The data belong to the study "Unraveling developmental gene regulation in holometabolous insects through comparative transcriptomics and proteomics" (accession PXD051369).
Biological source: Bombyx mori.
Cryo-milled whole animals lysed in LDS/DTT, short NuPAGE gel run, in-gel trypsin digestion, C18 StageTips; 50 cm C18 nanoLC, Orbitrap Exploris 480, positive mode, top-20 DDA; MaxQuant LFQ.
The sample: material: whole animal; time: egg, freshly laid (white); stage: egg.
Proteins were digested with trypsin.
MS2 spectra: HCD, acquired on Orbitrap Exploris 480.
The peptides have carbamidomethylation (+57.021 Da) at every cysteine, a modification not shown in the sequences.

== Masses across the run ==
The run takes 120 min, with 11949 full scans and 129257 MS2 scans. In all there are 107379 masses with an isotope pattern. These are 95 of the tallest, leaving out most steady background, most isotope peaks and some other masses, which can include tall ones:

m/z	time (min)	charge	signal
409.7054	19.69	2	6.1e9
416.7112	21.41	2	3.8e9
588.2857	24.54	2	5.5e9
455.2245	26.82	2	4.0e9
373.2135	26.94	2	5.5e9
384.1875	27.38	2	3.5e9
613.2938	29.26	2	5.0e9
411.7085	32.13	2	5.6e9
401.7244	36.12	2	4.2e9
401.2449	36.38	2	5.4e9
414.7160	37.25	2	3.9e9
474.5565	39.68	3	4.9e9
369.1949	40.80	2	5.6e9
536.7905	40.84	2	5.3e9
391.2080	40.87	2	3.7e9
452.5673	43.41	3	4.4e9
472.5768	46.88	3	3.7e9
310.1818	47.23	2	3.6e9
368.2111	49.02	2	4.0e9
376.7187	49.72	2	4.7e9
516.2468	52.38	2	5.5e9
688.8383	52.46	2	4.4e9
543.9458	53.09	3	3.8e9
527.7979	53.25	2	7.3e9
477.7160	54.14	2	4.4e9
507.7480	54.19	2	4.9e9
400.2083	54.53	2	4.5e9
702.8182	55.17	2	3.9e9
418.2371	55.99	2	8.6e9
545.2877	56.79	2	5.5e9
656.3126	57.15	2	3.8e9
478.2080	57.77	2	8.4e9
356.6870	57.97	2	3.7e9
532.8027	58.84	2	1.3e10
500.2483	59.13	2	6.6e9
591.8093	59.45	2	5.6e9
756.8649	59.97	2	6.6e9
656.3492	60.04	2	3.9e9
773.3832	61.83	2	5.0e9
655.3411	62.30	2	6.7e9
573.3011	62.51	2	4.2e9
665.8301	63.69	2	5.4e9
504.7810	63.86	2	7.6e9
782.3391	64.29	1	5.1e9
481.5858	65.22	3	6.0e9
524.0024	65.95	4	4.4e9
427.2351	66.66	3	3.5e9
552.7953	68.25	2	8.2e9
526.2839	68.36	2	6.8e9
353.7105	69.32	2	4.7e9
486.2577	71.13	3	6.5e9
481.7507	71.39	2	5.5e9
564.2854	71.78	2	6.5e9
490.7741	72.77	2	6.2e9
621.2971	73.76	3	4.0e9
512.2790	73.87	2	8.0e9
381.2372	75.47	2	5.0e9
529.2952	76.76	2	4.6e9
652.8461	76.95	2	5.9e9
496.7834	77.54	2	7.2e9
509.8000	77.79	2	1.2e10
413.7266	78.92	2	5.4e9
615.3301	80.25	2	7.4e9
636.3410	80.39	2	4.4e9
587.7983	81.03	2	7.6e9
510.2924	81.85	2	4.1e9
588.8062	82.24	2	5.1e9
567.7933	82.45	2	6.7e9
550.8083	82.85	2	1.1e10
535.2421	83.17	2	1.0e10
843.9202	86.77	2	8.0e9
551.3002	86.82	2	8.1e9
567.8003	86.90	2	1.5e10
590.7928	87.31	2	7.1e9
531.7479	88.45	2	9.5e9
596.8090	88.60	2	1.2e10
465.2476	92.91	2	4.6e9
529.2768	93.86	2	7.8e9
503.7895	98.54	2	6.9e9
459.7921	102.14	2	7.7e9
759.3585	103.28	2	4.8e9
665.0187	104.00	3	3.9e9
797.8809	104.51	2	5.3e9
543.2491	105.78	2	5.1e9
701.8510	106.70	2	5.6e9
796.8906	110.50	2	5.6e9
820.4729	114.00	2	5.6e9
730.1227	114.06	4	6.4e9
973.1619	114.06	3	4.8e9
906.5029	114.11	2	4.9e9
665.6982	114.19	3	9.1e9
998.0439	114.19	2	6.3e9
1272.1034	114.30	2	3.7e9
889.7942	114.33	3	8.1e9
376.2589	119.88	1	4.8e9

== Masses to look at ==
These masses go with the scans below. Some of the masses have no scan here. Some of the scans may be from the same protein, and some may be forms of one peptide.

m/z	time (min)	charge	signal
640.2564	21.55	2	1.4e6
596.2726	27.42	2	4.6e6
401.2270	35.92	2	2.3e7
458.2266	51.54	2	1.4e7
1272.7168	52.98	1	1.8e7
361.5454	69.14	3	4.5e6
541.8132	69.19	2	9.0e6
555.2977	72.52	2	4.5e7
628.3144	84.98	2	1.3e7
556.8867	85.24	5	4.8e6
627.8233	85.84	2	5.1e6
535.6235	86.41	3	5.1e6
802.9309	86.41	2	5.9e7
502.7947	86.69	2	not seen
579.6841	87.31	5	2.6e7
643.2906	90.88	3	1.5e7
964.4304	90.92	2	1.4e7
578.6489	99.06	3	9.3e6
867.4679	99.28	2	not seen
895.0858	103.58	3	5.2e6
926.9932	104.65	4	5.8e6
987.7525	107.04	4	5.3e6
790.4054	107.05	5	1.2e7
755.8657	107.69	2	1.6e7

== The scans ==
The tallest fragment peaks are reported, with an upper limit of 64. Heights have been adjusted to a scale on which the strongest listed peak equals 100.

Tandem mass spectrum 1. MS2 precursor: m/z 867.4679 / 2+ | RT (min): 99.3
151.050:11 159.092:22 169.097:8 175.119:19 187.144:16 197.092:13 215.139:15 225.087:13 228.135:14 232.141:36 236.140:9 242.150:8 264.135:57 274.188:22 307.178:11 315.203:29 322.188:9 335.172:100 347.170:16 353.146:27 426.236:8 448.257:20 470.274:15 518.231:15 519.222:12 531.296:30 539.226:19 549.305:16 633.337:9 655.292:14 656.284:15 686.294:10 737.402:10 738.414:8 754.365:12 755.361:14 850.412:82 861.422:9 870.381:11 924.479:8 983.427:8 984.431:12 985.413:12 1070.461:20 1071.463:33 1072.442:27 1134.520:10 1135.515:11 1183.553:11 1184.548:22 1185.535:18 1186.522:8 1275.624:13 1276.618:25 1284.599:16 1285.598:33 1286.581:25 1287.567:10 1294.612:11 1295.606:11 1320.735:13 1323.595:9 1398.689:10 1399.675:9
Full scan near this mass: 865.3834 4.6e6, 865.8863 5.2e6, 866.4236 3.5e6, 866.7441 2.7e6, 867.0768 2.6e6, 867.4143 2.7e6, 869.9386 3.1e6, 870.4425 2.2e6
Possible sequences:
#1 INWPALTEAVQNHIK - low
Protein: thioredoxin-disulfide reductase (NADPH) (A0A8R2LXS3), if the peptide is right
Peak assignments: 738.41 -> y6; 1320.74 -> y12; 228.14 -> b2; 159.09 -> immonium W

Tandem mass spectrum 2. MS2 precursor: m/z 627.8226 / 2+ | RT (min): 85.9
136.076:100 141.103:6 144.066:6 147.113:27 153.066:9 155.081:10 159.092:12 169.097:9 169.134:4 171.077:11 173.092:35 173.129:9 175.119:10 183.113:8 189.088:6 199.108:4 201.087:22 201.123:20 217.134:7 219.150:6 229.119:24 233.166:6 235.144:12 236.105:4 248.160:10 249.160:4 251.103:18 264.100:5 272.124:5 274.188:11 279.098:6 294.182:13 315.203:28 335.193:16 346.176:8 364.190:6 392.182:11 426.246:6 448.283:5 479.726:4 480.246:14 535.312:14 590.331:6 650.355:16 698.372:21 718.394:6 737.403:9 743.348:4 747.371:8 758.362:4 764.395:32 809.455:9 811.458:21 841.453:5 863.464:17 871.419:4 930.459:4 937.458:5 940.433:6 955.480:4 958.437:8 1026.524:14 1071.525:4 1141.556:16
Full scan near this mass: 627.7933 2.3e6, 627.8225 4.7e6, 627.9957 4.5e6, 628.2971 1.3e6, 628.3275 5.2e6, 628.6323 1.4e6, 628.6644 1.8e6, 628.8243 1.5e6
Possible sequences:
#1 IDYVNGLGEFK - very high
Protein: thioredoxin-disulfide reductase (NADPH) (A0A8R2LXS3)
Peak assignments: 147.11 -> y1; 294.18 -> y2; 480.25 -> y4; 650.36 -> y6; 764.40 -> y7; 863.46 -> y8; 1026.52 -> y9; 1141.56 -> y10; 229.12 -> b2; 392.18 -> b3; 747.37 -> y7-NH3; 201.12 -> a2; 364.19 -> a3; 251.10 -> internal DY-CO; 279.10 -> internal DY; 136.08 -> immonium Y
Likely co-fragmented peptide: AEAM[+15.9949]RPAQSILYSLSTK [z=3] - 201.09 -> b2; 248.16 -> y2; 272.12 -> b3; 335.19 -> y3; 535.31 -> y5; 698.37 -> y6; 743.35 -> b7; 811.46 -> y7; 958.44 -> b9; 1071.53 -> b10

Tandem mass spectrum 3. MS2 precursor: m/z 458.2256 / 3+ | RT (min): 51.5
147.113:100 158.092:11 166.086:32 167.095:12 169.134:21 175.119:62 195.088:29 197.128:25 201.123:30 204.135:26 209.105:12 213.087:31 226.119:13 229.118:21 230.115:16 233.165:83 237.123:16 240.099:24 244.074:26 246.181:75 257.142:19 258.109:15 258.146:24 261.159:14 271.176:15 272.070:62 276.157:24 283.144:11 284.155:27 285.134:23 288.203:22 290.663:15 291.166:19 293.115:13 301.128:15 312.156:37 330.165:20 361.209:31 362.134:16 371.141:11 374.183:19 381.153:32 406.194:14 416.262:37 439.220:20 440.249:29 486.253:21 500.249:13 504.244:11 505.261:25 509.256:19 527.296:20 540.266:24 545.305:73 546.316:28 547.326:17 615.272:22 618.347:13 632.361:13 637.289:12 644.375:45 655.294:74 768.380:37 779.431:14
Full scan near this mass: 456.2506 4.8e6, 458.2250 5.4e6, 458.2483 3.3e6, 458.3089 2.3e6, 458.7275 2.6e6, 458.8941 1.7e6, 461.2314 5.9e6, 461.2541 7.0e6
Possible sequences:
#1 HGADKVEVYHAF - low
Protein: thioredoxin-disulfide reductase (NADPH) (A0A8R2LXS3), if the peptide is right
Peak assignments: 166.09 -> y1; 237.12 -> y2; 374.18 -> y3; 195.09 -> b2; 381.15 -> b4; 500.25 -> b9 2+; 167.10 -> a2

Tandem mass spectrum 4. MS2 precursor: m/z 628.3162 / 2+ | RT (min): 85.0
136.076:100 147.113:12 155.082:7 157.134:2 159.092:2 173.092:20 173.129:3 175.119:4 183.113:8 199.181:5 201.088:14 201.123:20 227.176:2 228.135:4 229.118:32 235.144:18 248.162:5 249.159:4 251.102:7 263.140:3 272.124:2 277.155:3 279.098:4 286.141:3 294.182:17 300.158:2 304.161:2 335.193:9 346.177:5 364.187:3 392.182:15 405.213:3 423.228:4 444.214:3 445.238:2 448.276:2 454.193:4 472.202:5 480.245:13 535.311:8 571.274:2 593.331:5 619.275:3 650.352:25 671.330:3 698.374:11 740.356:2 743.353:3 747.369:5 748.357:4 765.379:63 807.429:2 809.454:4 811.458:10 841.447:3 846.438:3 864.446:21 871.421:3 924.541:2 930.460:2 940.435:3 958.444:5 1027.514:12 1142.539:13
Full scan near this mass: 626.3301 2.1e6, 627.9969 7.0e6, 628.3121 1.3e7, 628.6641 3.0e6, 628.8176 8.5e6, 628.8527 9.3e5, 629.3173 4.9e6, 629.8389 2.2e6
Against scan 2, the neutral mass is about 0.99 Da heavier. Recurring here: scan 2's b2, b3, y1, y2, y4 and y6. Moved by the same mass: scan 2's y7 to 765.38, y8 to 864.45, y9 to 1027.51, y10 to 1142.54.
Possible sequences:
#1 IDYVN[+0.9840]GLGEFK - very high
Protein: thioredoxin-disulfide reductase (NADPH) (A0A8R2LXS3)
Peak assignments: 147.11 -> y1; 294.18 -> y2; 423.23 -> y3; 480.25 -> y4; 593.33 -> y5; 650.35 -> y6; 765.38 -> y7; 864.45 -> y8; 1027.51 -> y9; 1142.54 -> y10; 229.12 -> b2; 392.18 -> b3; 277.16 -> y2-NH3; 405.21 -> y3-H2O; 747.37 -> y7-H2O; 748.36 -> y7-NH3; 846.44 -> y8-H2O; 201.12 -> a2; 364.19 -> a3; 228.14 -> internal GLG; 235.14 -> internal YV-CO; 251.10 -> internal DY-CO; 263.14 -> internal YV; 272.12 -> internal VN[+0.9840]G; 279.10 -> internal DY; 286.14 -> internal N[+0.9840]GL; 300.16 -> internal LGE; 136.08 -> immonium Y

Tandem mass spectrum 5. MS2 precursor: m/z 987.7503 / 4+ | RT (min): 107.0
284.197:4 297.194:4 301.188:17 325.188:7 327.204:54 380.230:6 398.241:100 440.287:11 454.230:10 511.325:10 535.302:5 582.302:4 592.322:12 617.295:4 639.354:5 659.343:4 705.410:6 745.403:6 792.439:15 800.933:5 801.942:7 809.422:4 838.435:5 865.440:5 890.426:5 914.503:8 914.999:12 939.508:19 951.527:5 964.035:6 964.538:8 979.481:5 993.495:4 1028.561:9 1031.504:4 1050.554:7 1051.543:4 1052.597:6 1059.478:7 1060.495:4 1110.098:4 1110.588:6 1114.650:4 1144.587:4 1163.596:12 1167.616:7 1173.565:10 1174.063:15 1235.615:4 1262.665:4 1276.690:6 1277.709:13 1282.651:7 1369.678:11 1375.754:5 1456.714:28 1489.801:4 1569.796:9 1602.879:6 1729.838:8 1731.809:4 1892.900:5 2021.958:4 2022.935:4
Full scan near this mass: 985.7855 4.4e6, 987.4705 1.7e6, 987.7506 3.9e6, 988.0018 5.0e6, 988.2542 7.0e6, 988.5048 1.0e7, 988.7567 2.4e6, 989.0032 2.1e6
Possible sequences:
#1 NIVIAVGGRPHYPDIPGAVEYCISSDDIFSLGHPPGK - very high
Protein: thioredoxin-disulfide reductase (NADPH) (A0A8R2LXS3)
Peak assignments: 301.19 -> y3; 398.24 -> y4; 535.30 -> y5; 592.32 -> y6; 705.41 -> y7; 792.44 -> y8; 939.51 -> y9; 1052.60 -> y10; 1167.62 -> y11; 1282.65 -> y12; 1369.68 -> y13; 1456.71 -> y14; 1569.80 -> y15; 1729.84 -> y16; 1892.90 -> y17; 2021.96 -> y18; 1173.57 -> y22 2+; 327.20 -> b3; 440.29 -> b4; 511.33 -> b5; 1114.65 -> b11; 1277.71 -> b12; 639.35 -> b12 2+; 1489.80 -> b14; 745.40 -> b14 2+; 1602.88 -> b15; 801.94 -> b15 2+; 914.50 -> b18 2+; 964.04 -> b19 2+; 1028.56 -> b20 2+; 1110.10 -> b21 2+; 380.23 -> y4-H2O; 284.20 -> internal VIA; 325.19 -> internal PGAV; 454.23 -> internal PGAVE; 617.30 -> internal PGAVEY; 915.00 -> b18 2+ 13C; 964.54 -> b19 2+ 13C; 1174.06 -> y22 2+ 13C

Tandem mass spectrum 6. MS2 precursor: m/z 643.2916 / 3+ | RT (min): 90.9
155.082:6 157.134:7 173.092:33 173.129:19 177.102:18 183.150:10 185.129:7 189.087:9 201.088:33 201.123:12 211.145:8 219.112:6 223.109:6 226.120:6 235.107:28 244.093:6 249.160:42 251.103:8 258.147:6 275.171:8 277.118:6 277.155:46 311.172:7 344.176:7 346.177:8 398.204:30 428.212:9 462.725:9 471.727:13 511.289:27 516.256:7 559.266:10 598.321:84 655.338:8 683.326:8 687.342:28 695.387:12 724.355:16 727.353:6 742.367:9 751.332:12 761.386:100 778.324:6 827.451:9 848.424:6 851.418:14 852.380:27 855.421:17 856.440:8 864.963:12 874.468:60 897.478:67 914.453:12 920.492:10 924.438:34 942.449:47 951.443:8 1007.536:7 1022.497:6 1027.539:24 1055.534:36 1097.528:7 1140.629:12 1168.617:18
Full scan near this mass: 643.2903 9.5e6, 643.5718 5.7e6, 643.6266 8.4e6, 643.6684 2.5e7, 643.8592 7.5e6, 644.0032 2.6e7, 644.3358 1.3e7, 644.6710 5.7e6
Possible sequences:
#1 GFDQQMAQAVTSEMEQK - high
Protein: thioredoxin-disulfide reductase (NADPH) (A0A8R2LXS3)
Peak assignments: 275.17 -> y2; 751.33 -> y6; 852.38 -> y7; 951.44 -> y8; 1022.50 -> y9; 778.32 -> b7; 258.15 -> y2-NH3; 177.10 -> a2

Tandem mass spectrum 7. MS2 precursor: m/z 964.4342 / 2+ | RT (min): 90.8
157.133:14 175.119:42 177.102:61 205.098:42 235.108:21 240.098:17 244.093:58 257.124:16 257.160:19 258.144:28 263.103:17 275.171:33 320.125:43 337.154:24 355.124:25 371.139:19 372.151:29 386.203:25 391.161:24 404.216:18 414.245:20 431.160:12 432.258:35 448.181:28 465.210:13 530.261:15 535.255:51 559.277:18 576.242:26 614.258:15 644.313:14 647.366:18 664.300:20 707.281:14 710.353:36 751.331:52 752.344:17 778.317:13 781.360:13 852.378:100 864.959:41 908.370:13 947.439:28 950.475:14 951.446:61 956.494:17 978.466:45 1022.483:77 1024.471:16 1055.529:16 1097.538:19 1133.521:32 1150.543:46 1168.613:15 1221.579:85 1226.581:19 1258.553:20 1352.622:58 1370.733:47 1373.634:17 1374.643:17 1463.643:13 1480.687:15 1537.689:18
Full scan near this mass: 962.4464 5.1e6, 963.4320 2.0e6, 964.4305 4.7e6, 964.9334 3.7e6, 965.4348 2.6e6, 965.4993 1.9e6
The same neutral mass as scan 6, at another charge and at about the same time. Recurring here: that scan's b7, y2, y6, y7, y8 and y9.
Possible sequences:
#1 GFDQQMAQAVTSEMEQK - very high
Protein: thioredoxin-disulfide reductase (NADPH) (A0A8R2LXS3)
Peak assignments: 275.17 -> y2; 404.22 -> y3; 535.26 -> y4; 664.30 -> y5; 751.33 -> y6; 852.38 -> y7; 951.45 -> y8; 1022.48 -> y9; 1150.54 -> y10; 1221.58 -> y11; 1352.62 -> y12; 1480.69 -> y13; 205.10 -> b2; 320.13 -> b3; 448.18 -> b4; 576.24 -> b5; 707.28 -> b6; 778.32 -> b7; 257.16 -> y2-H2O; 258.14 -> y2-NH3; 386.20 -> y3-H2O; 1133.52 -> y10-NH3; 1463.64 -> y13-NH3; 431.16 -> b4-NH3; 177.10 -> a2; 235.11 -> internal FD-CO; 244.09 -> internal DQ; 257.12 -> internal QQ; 263.10 -> internal FD; 372.15 -> internal DQQ; 391.16 -> internal FDQ

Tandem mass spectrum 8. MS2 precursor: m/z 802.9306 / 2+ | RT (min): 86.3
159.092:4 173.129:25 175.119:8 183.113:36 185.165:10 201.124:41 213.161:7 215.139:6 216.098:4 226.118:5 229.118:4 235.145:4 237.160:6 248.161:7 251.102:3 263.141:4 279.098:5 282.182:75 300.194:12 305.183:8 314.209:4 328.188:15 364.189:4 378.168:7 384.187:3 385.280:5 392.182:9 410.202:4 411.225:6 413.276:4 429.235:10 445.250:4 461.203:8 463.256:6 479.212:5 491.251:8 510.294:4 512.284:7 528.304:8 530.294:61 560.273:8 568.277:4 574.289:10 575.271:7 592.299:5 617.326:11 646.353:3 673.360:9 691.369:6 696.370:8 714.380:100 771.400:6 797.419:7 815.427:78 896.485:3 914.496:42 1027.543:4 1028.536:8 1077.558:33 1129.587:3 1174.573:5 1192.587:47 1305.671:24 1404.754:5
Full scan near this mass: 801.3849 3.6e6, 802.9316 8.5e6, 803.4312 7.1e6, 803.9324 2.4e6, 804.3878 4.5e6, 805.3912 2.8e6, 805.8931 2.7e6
Possible sequences:
#1 VTVLDYVTPSPQGTK - very high
Protein: thioredoxin-disulfide reductase (NADPH) (A0A8R2LXS3)
Peak assignments: 248.16 -> y2; 305.18 -> y3; 530.29 -> y5; 617.33 -> y6; 714.38 -> y7; 815.43 -> y8; 914.50 -> y9; 1077.56 -> y10; 1192.59 -> y11; 1305.67 -> y12; 201.12 -> b2; 300.19 -> b3; 413.28 -> b4; 528.30 -> b5; 691.37 -> b6; 512.28 -> y5-H2O; 696.37 -> y7-H2O; 797.42 -> y8-H2O; 896.49 -> y9-H2O; 1174.57 -> y11-H2O; 183.11 -> b2-H2O; 282.18 -> b3-H2O; 510.29 -> b5-H2O; 673.36 -> b6-H2O; 173.13 -> a2; 385.28 -> a4; 185.17 -> internal VL-CO; 213.16 -> internal VL; 226.12 -> internal PQ; 229.12 -> internal LD; 235.15 -> internal YV-CO; 251.10 -> internal DY-CO; 263.14 -> internal YV; 279.10 -> internal DY; 314.21 -> internal TVL; 328.19 -> internal VLD; 364.19 -> internal YVT; 378.17 -> internal DYV; 384.19 -> internal PQGT; 392.18 -> internal LDY; 410.20 -> internal PSPQ; 429.24 -> internal TVLD; 479.21 -> internal DYVT; 491.25 -> internal VLDY; 568.28 -> internal PSPQGT

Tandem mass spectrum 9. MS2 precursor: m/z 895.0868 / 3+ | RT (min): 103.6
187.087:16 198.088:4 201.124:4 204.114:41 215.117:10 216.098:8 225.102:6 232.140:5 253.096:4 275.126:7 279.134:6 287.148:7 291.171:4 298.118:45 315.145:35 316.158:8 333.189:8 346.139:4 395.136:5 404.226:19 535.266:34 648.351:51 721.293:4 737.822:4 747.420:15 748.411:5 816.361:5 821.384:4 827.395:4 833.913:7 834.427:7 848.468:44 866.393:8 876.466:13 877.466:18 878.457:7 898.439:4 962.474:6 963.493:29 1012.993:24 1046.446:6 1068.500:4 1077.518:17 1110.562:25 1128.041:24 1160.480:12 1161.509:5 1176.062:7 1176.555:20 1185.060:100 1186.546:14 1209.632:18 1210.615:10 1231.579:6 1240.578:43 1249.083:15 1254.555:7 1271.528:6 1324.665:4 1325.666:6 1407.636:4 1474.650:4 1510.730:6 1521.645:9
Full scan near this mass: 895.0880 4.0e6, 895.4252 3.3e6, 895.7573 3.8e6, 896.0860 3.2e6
Possible sequences:
#1 WQNTETQERGEDVFDTVLMATGR - very high
Protein: thioredoxin-disulfide reductase (NADPH) (A0A8R2LXS3)
Peak assignments: 232.14 -> y2; 333.19 -> y3; 404.23 -> y4; 535.27 -> y5; 648.35 -> y6; 747.42 -> y7; 848.47 -> y8; 963.49 -> y9; 1110.56 -> y10; 1209.63 -> y11; 1324.67 -> y12; 1510.73 -> y14; 833.91 -> y15 2+; 898.44 -> y16 2+; 962.47 -> y17 2+; 1012.99 -> y18 2+; 1077.52 -> y19 2+; 1128.04 -> y20 2+; 1185.06 -> y21 2+; 1249.08 -> y22 2+; 315.15 -> b2; 737.82 -> b12 2+; 215.12 -> y2-NH3; 316.16 -> y3-NH3; 1068.50 -> y19-H2O 2+; 1176.06 -> y21-H2O 2+; 1176.56 -> y21-NH3 2+; 1240.58 -> y22-NH3 2+; 298.12 -> b2-NH3; 287.15 -> a2; 198.09 -> internal NT-H2O; 201.12 -> internal TV; 216.10 -> internal NT; 1325.67 -> y12 13C

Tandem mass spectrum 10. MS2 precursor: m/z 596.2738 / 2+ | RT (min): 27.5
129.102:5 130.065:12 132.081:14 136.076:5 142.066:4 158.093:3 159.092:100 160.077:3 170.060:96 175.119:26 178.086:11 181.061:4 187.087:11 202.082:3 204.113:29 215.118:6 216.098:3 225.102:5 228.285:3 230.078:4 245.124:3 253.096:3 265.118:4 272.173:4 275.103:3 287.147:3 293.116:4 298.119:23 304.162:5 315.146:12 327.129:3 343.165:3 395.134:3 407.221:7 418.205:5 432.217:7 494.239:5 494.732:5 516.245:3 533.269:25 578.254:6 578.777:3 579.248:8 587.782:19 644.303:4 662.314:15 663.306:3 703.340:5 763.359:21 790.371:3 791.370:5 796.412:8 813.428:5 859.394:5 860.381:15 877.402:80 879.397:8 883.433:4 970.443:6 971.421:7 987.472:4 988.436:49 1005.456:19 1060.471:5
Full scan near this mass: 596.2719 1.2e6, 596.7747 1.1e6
Possible sequences:
#1 WQNTETQER - very high
Protein: thioredoxin-disulfide reductase (NADPH) (A0A8R2LXS3)
Peak assignments: 175.12 -> y1; 304.16 -> y2; 432.22 -> y3; 533.27 -> y4; 662.31 -> y5; 763.36 -> y6; 877.40 -> y7; 1005.46 -> y8; 315.15 -> b2; 158.09 -> y1-NH3; 516.25 -> y4-NH3; 644.30 -> y5-H2O; 859.39 -> y7-H2O; 860.38 -> y7-NH3; 988.44 -> y8-NH3; 298.12 -> b2-NH3; 287.15 -> a2; 216.10 -> internal NT; 159.09 -> immonium W

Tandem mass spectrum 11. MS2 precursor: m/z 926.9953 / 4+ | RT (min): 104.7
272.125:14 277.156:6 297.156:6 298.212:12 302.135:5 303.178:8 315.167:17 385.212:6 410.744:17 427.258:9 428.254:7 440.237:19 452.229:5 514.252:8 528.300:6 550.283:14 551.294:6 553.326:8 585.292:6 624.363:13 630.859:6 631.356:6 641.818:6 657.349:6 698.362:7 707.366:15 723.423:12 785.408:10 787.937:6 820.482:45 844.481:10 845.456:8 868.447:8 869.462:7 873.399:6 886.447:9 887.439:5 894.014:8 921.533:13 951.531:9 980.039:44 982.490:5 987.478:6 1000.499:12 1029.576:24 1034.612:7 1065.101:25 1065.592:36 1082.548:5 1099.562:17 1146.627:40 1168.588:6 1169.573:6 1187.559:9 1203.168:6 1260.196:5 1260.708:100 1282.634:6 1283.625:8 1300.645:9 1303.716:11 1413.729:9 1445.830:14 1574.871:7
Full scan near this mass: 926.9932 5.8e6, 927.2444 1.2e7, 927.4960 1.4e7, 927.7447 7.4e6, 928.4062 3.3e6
Possible sequences:
#1 IIAETEQTNVSNIYAVGDVLEGKPELTPVAIHAGR - very high
Protein: thioredoxin-disulfide reductase (NADPH) (A0A8R2LXS3)
Peak assignments: 303.18 -> y3; 440.24 -> y4; 553.33 -> y5; 624.36 -> y6; 723.42 -> y7; 820.48 -> y8; 410.74 -> y8 2+; 921.53 -> y9; 1034.61 -> y10; 1260.71 -> y12; 630.86 -> y12 2+; 1445.83 -> y14; 1574.87 -> y15; 787.94 -> y15 2+; 844.48 -> y16 2+; 894.01 -> y17 2+; 951.53 -> y18 2+; 980.04 -> y19 2+; 1029.58 -> y20 2+; 1065.10 -> y21 2+; 1146.63 -> y22 2+; 1203.17 -> y23 2+; 1260.20 -> y24 2+; 1303.72 -> y25 2+; 869.46 -> y25 3+; 298.21 -> b3; 427.26 -> b4; 528.30 -> b5; 657.35 -> b6; 785.41 -> b7; 886.45 -> b8; 1000.50 -> b9; 1099.56 -> b10; 1300.65 -> b12; 1413.73 -> b13; 868.45 -> b8-H2O; 982.49 -> b9-H2O; 1082.55 -> b10-NH3; 1168.59 -> b11-H2O; 1169.57 -> b11-NH3; 1282.63 -> b12-H2O; 1283.63 -> b12-NH3; 272.13 -> internal VGD; 277.16 -> internal IY; 297.16 -> internal TNV-H2O; 302.14 -> internal AET; 315.17 -> internal TNV; 385.21 -> internal GDVL; 428.25 -> internal LEGK; 631.36 -> y12 2+ 13C

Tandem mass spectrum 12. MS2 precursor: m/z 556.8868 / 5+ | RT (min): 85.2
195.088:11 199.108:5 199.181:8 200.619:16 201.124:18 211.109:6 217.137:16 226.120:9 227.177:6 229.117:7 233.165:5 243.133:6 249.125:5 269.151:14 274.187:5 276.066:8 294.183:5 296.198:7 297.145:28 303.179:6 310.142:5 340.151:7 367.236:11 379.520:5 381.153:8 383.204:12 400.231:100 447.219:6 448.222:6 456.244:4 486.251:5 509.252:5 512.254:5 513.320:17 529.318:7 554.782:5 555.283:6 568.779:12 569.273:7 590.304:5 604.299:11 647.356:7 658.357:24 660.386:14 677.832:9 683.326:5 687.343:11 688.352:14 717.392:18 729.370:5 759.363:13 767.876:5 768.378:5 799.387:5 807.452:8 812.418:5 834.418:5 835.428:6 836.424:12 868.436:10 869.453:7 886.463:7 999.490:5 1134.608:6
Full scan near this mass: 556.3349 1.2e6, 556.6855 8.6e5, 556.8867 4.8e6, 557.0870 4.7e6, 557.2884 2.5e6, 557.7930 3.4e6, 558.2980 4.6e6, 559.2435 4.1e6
Possible sequences:
#1 HGADKVEVYHAFYKPTEFFIPQR at M+1 - very high
Protein: thioredoxin-disulfide reductase (NADPH) (A0A8R2LXS3)
Peak assignments: 303.18 -> y2; 400.23 -> y3; 200.62 -> y3 2+; 513.32 -> y4; 660.39 -> y5; 807.45 -> y6; 1134.61 -> y9; 195.09 -> b2; 381.15 -> b4; 509.25 -> b5; 836.42 -> b8; 999.49 -> b9; 568.78 -> b10 2+; 379.52 -> b10 3+; 604.30 -> b11 2+; 677.83 -> b12 2+; 759.36 -> b13 2+; 383.20 -> y3-NH3; 590.30 -> b6-H2O; 199.11 -> internal PT; 201.12 -> internal VE-CO; 211.11 -> internal VE-H2O; 226.12 -> internal PQ; 229.12 -> internal VE; 456.24 -> internal KPTE

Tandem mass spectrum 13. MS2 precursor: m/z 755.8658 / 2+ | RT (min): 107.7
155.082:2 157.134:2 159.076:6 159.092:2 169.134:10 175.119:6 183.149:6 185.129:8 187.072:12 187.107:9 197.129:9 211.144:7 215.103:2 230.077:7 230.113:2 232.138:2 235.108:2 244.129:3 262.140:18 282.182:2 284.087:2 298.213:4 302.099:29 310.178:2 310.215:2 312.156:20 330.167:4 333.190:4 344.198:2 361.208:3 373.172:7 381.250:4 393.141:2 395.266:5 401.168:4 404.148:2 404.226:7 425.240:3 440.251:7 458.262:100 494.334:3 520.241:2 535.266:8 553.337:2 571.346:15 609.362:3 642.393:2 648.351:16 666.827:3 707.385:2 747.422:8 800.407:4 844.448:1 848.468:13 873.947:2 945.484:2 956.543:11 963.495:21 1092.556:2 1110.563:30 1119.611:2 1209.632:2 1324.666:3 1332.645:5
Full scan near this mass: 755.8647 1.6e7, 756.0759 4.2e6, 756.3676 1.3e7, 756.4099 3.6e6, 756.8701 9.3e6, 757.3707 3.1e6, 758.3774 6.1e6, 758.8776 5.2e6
Relative to scan 9, this peptide measures about 1172.52 Da lighter. Recurring here: scan 9's y5, y6, y7, y8, y9, y10, y11 and y12.
Possible sequences:
#1 GEDVFDTVLMATGR - very high
Protein: thioredoxin-disulfide reductase (NADPH) (A0A8R2LXS3)
Peak assignments: 175.12 -> y1; 232.14 -> y2; 333.19 -> y3; 404.23 -> y4; 535.27 -> y5; 648.35 -> y6; 747.42 -> y7; 848.47 -> y8; 963.50 -> y9; 1110.56 -> y10; 1209.63 -> y11; 1324.67 -> y12; 187.07 -> b2; 302.10 -> b3; 401.17 -> b4; 945.48 -> y9-H2O; 1092.56 -> y10-H2O; 284.09 -> b3-H2O; 159.08 -> a2; 373.17 -> a4; 230.11 -> internal ATG

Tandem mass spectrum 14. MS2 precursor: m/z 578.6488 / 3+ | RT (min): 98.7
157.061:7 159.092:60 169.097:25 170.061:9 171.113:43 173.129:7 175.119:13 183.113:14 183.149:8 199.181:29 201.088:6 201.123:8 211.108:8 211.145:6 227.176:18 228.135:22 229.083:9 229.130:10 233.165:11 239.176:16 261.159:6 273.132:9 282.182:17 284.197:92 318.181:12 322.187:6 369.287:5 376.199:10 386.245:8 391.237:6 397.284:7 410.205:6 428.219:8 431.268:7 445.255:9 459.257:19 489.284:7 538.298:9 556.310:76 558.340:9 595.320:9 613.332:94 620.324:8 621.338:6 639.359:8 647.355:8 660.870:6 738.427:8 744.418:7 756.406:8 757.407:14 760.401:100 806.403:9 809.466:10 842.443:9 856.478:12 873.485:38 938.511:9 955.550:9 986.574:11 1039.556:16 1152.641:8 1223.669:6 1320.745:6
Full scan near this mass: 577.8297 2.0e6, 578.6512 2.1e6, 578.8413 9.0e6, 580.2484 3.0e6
Possible sequences:
#1 INWPALTEAVQNHIK - very high
Protein: thioredoxin-disulfide reductase (NADPH) (A0A8R2LXS3)
Peak assignments: 639.36 -> y5; 738.43 -> y6; 809.47 -> y7; 938.51 -> y8; 1039.56 -> y9; 1152.64 -> y10; 1223.67 -> y11; 660.87 -> y12 2+; 228.14 -> b2; 211.11 -> b2-NH3; 159.09 -> immonium W
Likely co-fragmented peptide: GILLFGPPGTGK [z=2] - 171.11 -> b2; 284.20 -> b3; 397.28 -> b4; 459.26 -> y5; 556.31 -> y6; 613.33 -> y7; 760.40 -> y8; 873.49 -> y9; 986.57 -> y10

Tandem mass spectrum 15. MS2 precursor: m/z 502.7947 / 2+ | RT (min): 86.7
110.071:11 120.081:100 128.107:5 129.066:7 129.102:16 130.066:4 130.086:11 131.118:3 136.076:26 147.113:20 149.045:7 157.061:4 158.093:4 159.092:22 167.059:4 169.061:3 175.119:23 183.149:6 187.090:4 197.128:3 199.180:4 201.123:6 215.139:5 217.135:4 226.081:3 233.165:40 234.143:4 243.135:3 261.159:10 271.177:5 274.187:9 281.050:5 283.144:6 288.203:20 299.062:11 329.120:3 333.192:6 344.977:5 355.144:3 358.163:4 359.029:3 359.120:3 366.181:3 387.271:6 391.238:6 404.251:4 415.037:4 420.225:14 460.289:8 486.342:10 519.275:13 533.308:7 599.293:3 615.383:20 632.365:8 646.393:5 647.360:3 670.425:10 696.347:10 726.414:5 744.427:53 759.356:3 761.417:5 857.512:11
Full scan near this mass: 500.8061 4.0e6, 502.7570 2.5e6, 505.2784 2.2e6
Possible sequences:
#1 FLEEVVLR - very high
Protein: Symplekin (A0A8R2R488)
Peak assignments: 175.12 -> y1; 288.20 -> y2; 387.27 -> y3; 486.34 -> y4; 615.38 -> y5; 744.43 -> y6; 857.51 -> y7; 261.16 -> b2; 158.09 -> y1-NH3; 271.18 -> y2-NH3; 726.41 -> y6-H2O; 233.17 -> a2; 215.14 -> internal LE-CO; 243.14 -> internal LE; 358.16 -> internal EEV; 120.08 -> immonium F

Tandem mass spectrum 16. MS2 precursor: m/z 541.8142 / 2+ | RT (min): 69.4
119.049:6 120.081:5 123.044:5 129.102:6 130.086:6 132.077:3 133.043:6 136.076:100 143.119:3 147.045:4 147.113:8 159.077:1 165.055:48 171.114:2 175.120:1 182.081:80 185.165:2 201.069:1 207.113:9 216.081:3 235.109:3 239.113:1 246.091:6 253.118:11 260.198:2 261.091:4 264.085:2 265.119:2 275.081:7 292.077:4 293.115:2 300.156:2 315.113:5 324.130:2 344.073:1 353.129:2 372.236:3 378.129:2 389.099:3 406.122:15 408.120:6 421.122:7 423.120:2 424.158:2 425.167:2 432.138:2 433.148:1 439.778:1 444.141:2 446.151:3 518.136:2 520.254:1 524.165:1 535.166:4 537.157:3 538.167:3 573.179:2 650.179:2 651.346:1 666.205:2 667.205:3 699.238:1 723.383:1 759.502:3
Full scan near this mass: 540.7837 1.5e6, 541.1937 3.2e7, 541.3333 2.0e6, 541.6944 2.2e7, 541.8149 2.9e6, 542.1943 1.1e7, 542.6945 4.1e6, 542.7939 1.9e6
Possible sequences:
#1 DAHTLIATLK - high
Protein: thioredoxin-disulfide reductase (NADPH) (A0A8R2LXS3)
Peak assignments: 147.11 -> y1; 260.20 -> y2; 759.50 -> y7; 324.13 -> b3; 651.35 -> b6; 129.10 -> y1-H2O; 130.09 -> y1-NH3; 439.78 -> y8-H2O 2+; 520.25 -> b5-H2O; 159.08 -> a2

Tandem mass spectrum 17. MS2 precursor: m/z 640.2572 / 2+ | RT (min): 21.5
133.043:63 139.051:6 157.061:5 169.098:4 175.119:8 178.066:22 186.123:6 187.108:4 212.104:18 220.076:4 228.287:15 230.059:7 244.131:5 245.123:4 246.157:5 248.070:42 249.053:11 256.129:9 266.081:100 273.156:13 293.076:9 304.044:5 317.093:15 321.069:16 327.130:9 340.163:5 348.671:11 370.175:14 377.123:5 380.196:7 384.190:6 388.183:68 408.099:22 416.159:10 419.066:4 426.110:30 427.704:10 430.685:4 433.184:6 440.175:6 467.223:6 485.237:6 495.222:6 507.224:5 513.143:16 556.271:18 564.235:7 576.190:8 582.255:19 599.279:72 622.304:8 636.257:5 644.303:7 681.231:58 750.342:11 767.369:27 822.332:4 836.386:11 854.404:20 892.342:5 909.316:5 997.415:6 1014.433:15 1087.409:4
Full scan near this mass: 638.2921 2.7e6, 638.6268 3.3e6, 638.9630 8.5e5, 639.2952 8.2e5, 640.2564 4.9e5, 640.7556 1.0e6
Possible sequences:
#1 SGKDPNPASCCS - very high
Protein: thioredoxin-disulfide reductase (NADPH) (A0A8R2LXS3)
Peak assignments: 266.08 -> y2; 426.11 -> y3; 513.14 -> y4; 681.23 -> y6; 273.16 -> b3; 388.18 -> b4; 485.24 -> b5; 599.28 -> b6; 348.67 -> b7 2+; 767.37 -> b8; 384.19 -> b8 2+; 854.40 -> b9; 427.70 -> b9 2+; 1014.43 -> b10; 248.07 -> y2-H2O; 408.10 -> y3-H2O; 256.13 -> b3-NH3; 370.18 -> b4-H2O; 467.22 -> b5-H2O; 582.26 -> b6-NH3; 750.34 -> b8-NH3; 836.39 -> b9-H2O; 997.42 -> b10-NH3; 169.10 -> internal PA; 186.12 -> internal GK; 212.10 -> internal PN; 244.13 -> internal KD; 293.08 -> internal CC-CO; 321.07 -> internal CC; 327.13 -> internal DPN; 380.20 -> internal PNPA; 416.16 -> internal PASC; 576.19 -> internal PASCC; 133.04 -> immonium C(cam)

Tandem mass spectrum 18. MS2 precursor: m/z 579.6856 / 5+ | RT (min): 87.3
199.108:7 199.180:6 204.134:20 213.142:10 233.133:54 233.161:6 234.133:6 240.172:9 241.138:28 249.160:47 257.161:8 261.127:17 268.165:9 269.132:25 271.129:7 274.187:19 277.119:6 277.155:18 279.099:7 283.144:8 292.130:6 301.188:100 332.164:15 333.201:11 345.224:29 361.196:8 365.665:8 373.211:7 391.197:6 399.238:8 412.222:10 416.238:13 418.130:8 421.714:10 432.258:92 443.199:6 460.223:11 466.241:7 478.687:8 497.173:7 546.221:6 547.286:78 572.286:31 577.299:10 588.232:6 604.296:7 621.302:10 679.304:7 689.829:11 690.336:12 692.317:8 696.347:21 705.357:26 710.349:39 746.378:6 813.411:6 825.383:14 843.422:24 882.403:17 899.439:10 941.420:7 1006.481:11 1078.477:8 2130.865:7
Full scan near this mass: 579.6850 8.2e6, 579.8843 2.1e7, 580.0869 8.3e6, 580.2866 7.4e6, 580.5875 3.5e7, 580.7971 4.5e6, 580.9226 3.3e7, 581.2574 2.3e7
Possible sequences: no peptide assigned

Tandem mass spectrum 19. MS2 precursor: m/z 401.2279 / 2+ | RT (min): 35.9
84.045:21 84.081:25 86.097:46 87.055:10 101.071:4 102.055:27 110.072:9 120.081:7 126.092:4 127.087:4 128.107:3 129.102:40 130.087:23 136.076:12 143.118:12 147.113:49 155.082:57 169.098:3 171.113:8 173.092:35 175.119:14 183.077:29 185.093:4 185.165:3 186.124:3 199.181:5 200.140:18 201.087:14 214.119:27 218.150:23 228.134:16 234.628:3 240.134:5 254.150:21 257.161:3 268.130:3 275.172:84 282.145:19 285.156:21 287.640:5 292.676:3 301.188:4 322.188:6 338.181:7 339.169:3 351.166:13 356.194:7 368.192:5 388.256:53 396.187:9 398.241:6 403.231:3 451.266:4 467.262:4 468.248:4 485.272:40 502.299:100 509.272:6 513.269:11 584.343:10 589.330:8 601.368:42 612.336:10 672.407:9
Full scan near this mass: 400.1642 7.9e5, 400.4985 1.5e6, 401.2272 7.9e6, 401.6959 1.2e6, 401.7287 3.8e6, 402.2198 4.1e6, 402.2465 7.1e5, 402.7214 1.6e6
Possible sequences:
#1 EAVNLGAK - very high
Protein: thioredoxin-disulfide reductase (NADPH) (A0A8R2LXS3)
Peak assignments: 147.11 -> y1; 218.15 -> y2; 275.17 -> y3; 388.26 -> y4; 502.30 -> y5; 601.37 -> y6; 301.19 -> y6 2+; 672.41 -> y7; 201.09 -> b2; 129.10 -> y1-H2O; 130.09 -> y1-NH3; 200.14 -> y2-H2O; 257.16 -> y3-H2O; 485.27 -> y5-NH3; 584.34 -> y6-NH3; 292.68 -> y6-NH3 2+; 183.08 -> b2-H2O; 282.15 -> b3-H2O; 396.19 -> b4-H2O; 509.27 -> b5-H2O; 102.06 -> a1; 173.09 -> a2; 143.12 -> internal AV-CO; 171.11 -> internal AV; 186.12 -> internal VN-CO; 214.12 -> internal VN; 228.13 -> internal NL; 285.16 -> internal AVN; 356.19 -> internal NLGA; 398.24 -> internal AVNL; 84.05 -> immonium E-H2O; 84.08 -> immonium K-NH3; 86.10 -> immonium L/I; 87.06 -> immonium N

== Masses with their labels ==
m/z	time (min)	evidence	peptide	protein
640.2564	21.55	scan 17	SGKDPNPASCCS	thioredoxin-disulfide reductase (NADPH) (A0A8R2LXS3)
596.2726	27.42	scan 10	WQNTETQER	thioredoxin-disulfide reductase (NADPH) (A0A8R2LXS3)
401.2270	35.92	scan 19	EAVNLGAK	thioredoxin-disulfide reductase (NADPH) (A0A8R2LXS3)
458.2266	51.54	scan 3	HGADKVEVYHAF (uncertain)	thioredoxin-disulfide reductase (NADPH) (A0A8R2LXS3), if the peptide is right
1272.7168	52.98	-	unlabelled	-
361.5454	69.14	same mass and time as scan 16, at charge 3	DAHTLIATLK	thioredoxin-disulfide reductase (NADPH) (A0A8R2LXS3)
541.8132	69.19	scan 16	DAHTLIATLK	thioredoxin-disulfide reductase (NADPH) (A0A8R2LXS3)
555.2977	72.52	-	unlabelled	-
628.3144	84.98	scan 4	IDYVN[+0.9840]GLGEFK	thioredoxin-disulfide reductase (NADPH) (A0A8R2LXS3)
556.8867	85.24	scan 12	HGADKVEVYHAFYKPTEFFIPQR at M+1	thioredoxin-disulfide reductase (NADPH) (A0A8R2LXS3)
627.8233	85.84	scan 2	IDYVNGLGEFK	thioredoxin-disulfide reductase (NADPH) (A0A8R2LXS3)
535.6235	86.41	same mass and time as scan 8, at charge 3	VTVLDYVTPSPQGTK	thioredoxin-disulfide reductase (NADPH) (A0A8R2LXS3)
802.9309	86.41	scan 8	VTVLDYVTPSPQGTK	thioredoxin-disulfide reductase (NADPH) (A0A8R2LXS3)
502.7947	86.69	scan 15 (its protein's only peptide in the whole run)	FLEEVVLR	Symplekin (A0A8R2R488) (rests on one peptide)
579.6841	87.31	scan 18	unlabelled	-
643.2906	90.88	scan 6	GFDQQMAQAVTSEMEQK	thioredoxin-disulfide reductase (NADPH) (A0A8R2LXS3)
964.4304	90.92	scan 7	GFDQQMAQAVTSEMEQK	thioredoxin-disulfide reductase (NADPH) (A0A8R2LXS3)
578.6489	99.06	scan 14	INWPALTEAVQNHIK	thioredoxin-disulfide reductase (NADPH) (A0A8R2LXS3)
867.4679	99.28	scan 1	INWPALTEAVQNHIK (uncertain)	thioredoxin-disulfide reductase (NADPH) (A0A8R2LXS3), if the peptide is right
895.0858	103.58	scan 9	WQNTETQERGEDVFDTVLMATGR	thioredoxin-disulfide reductase (NADPH) (A0A8R2LXS3)
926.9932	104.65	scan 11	IIAETEQTNVSNIYAVGDVLEGKPELTPVAIHAGR	thioredoxin-disulfide reductase (NADPH) (A0A8R2LXS3)
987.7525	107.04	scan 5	NIVIAVGGRPHYPDIPGAVEYCISSDDIFSLGHPPGK	thioredoxin-disulfide reductase (NADPH) (A0A8R2LXS3)
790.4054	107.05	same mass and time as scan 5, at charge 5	NIVIAVGGRPHYPDIPGAVEYCISSDDIFSLGHPPGK	thioredoxin-disulfide reductase (NADPH) (A0A8R2LXS3)
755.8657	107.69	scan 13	GEDVFDTVLMATGR	thioredoxin-disulfide reductase (NADPH) (A0A8R2LXS3)

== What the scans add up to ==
- Scans 2, 4, 5, 6, 7, 8, 9, 10, 11, 12, 13, 14, 16, 17 and 19: 13 peptides of thioredoxin-disulfide reductase (NADPH) (A0A8R2LXS3). These scans cover residues 61-83, 129-143, 158-178, 189-225, 260-276, 301-323, 346-380, 423-445 and 517-528 of its 528 residues. Scans 1 and 3 may belong here too.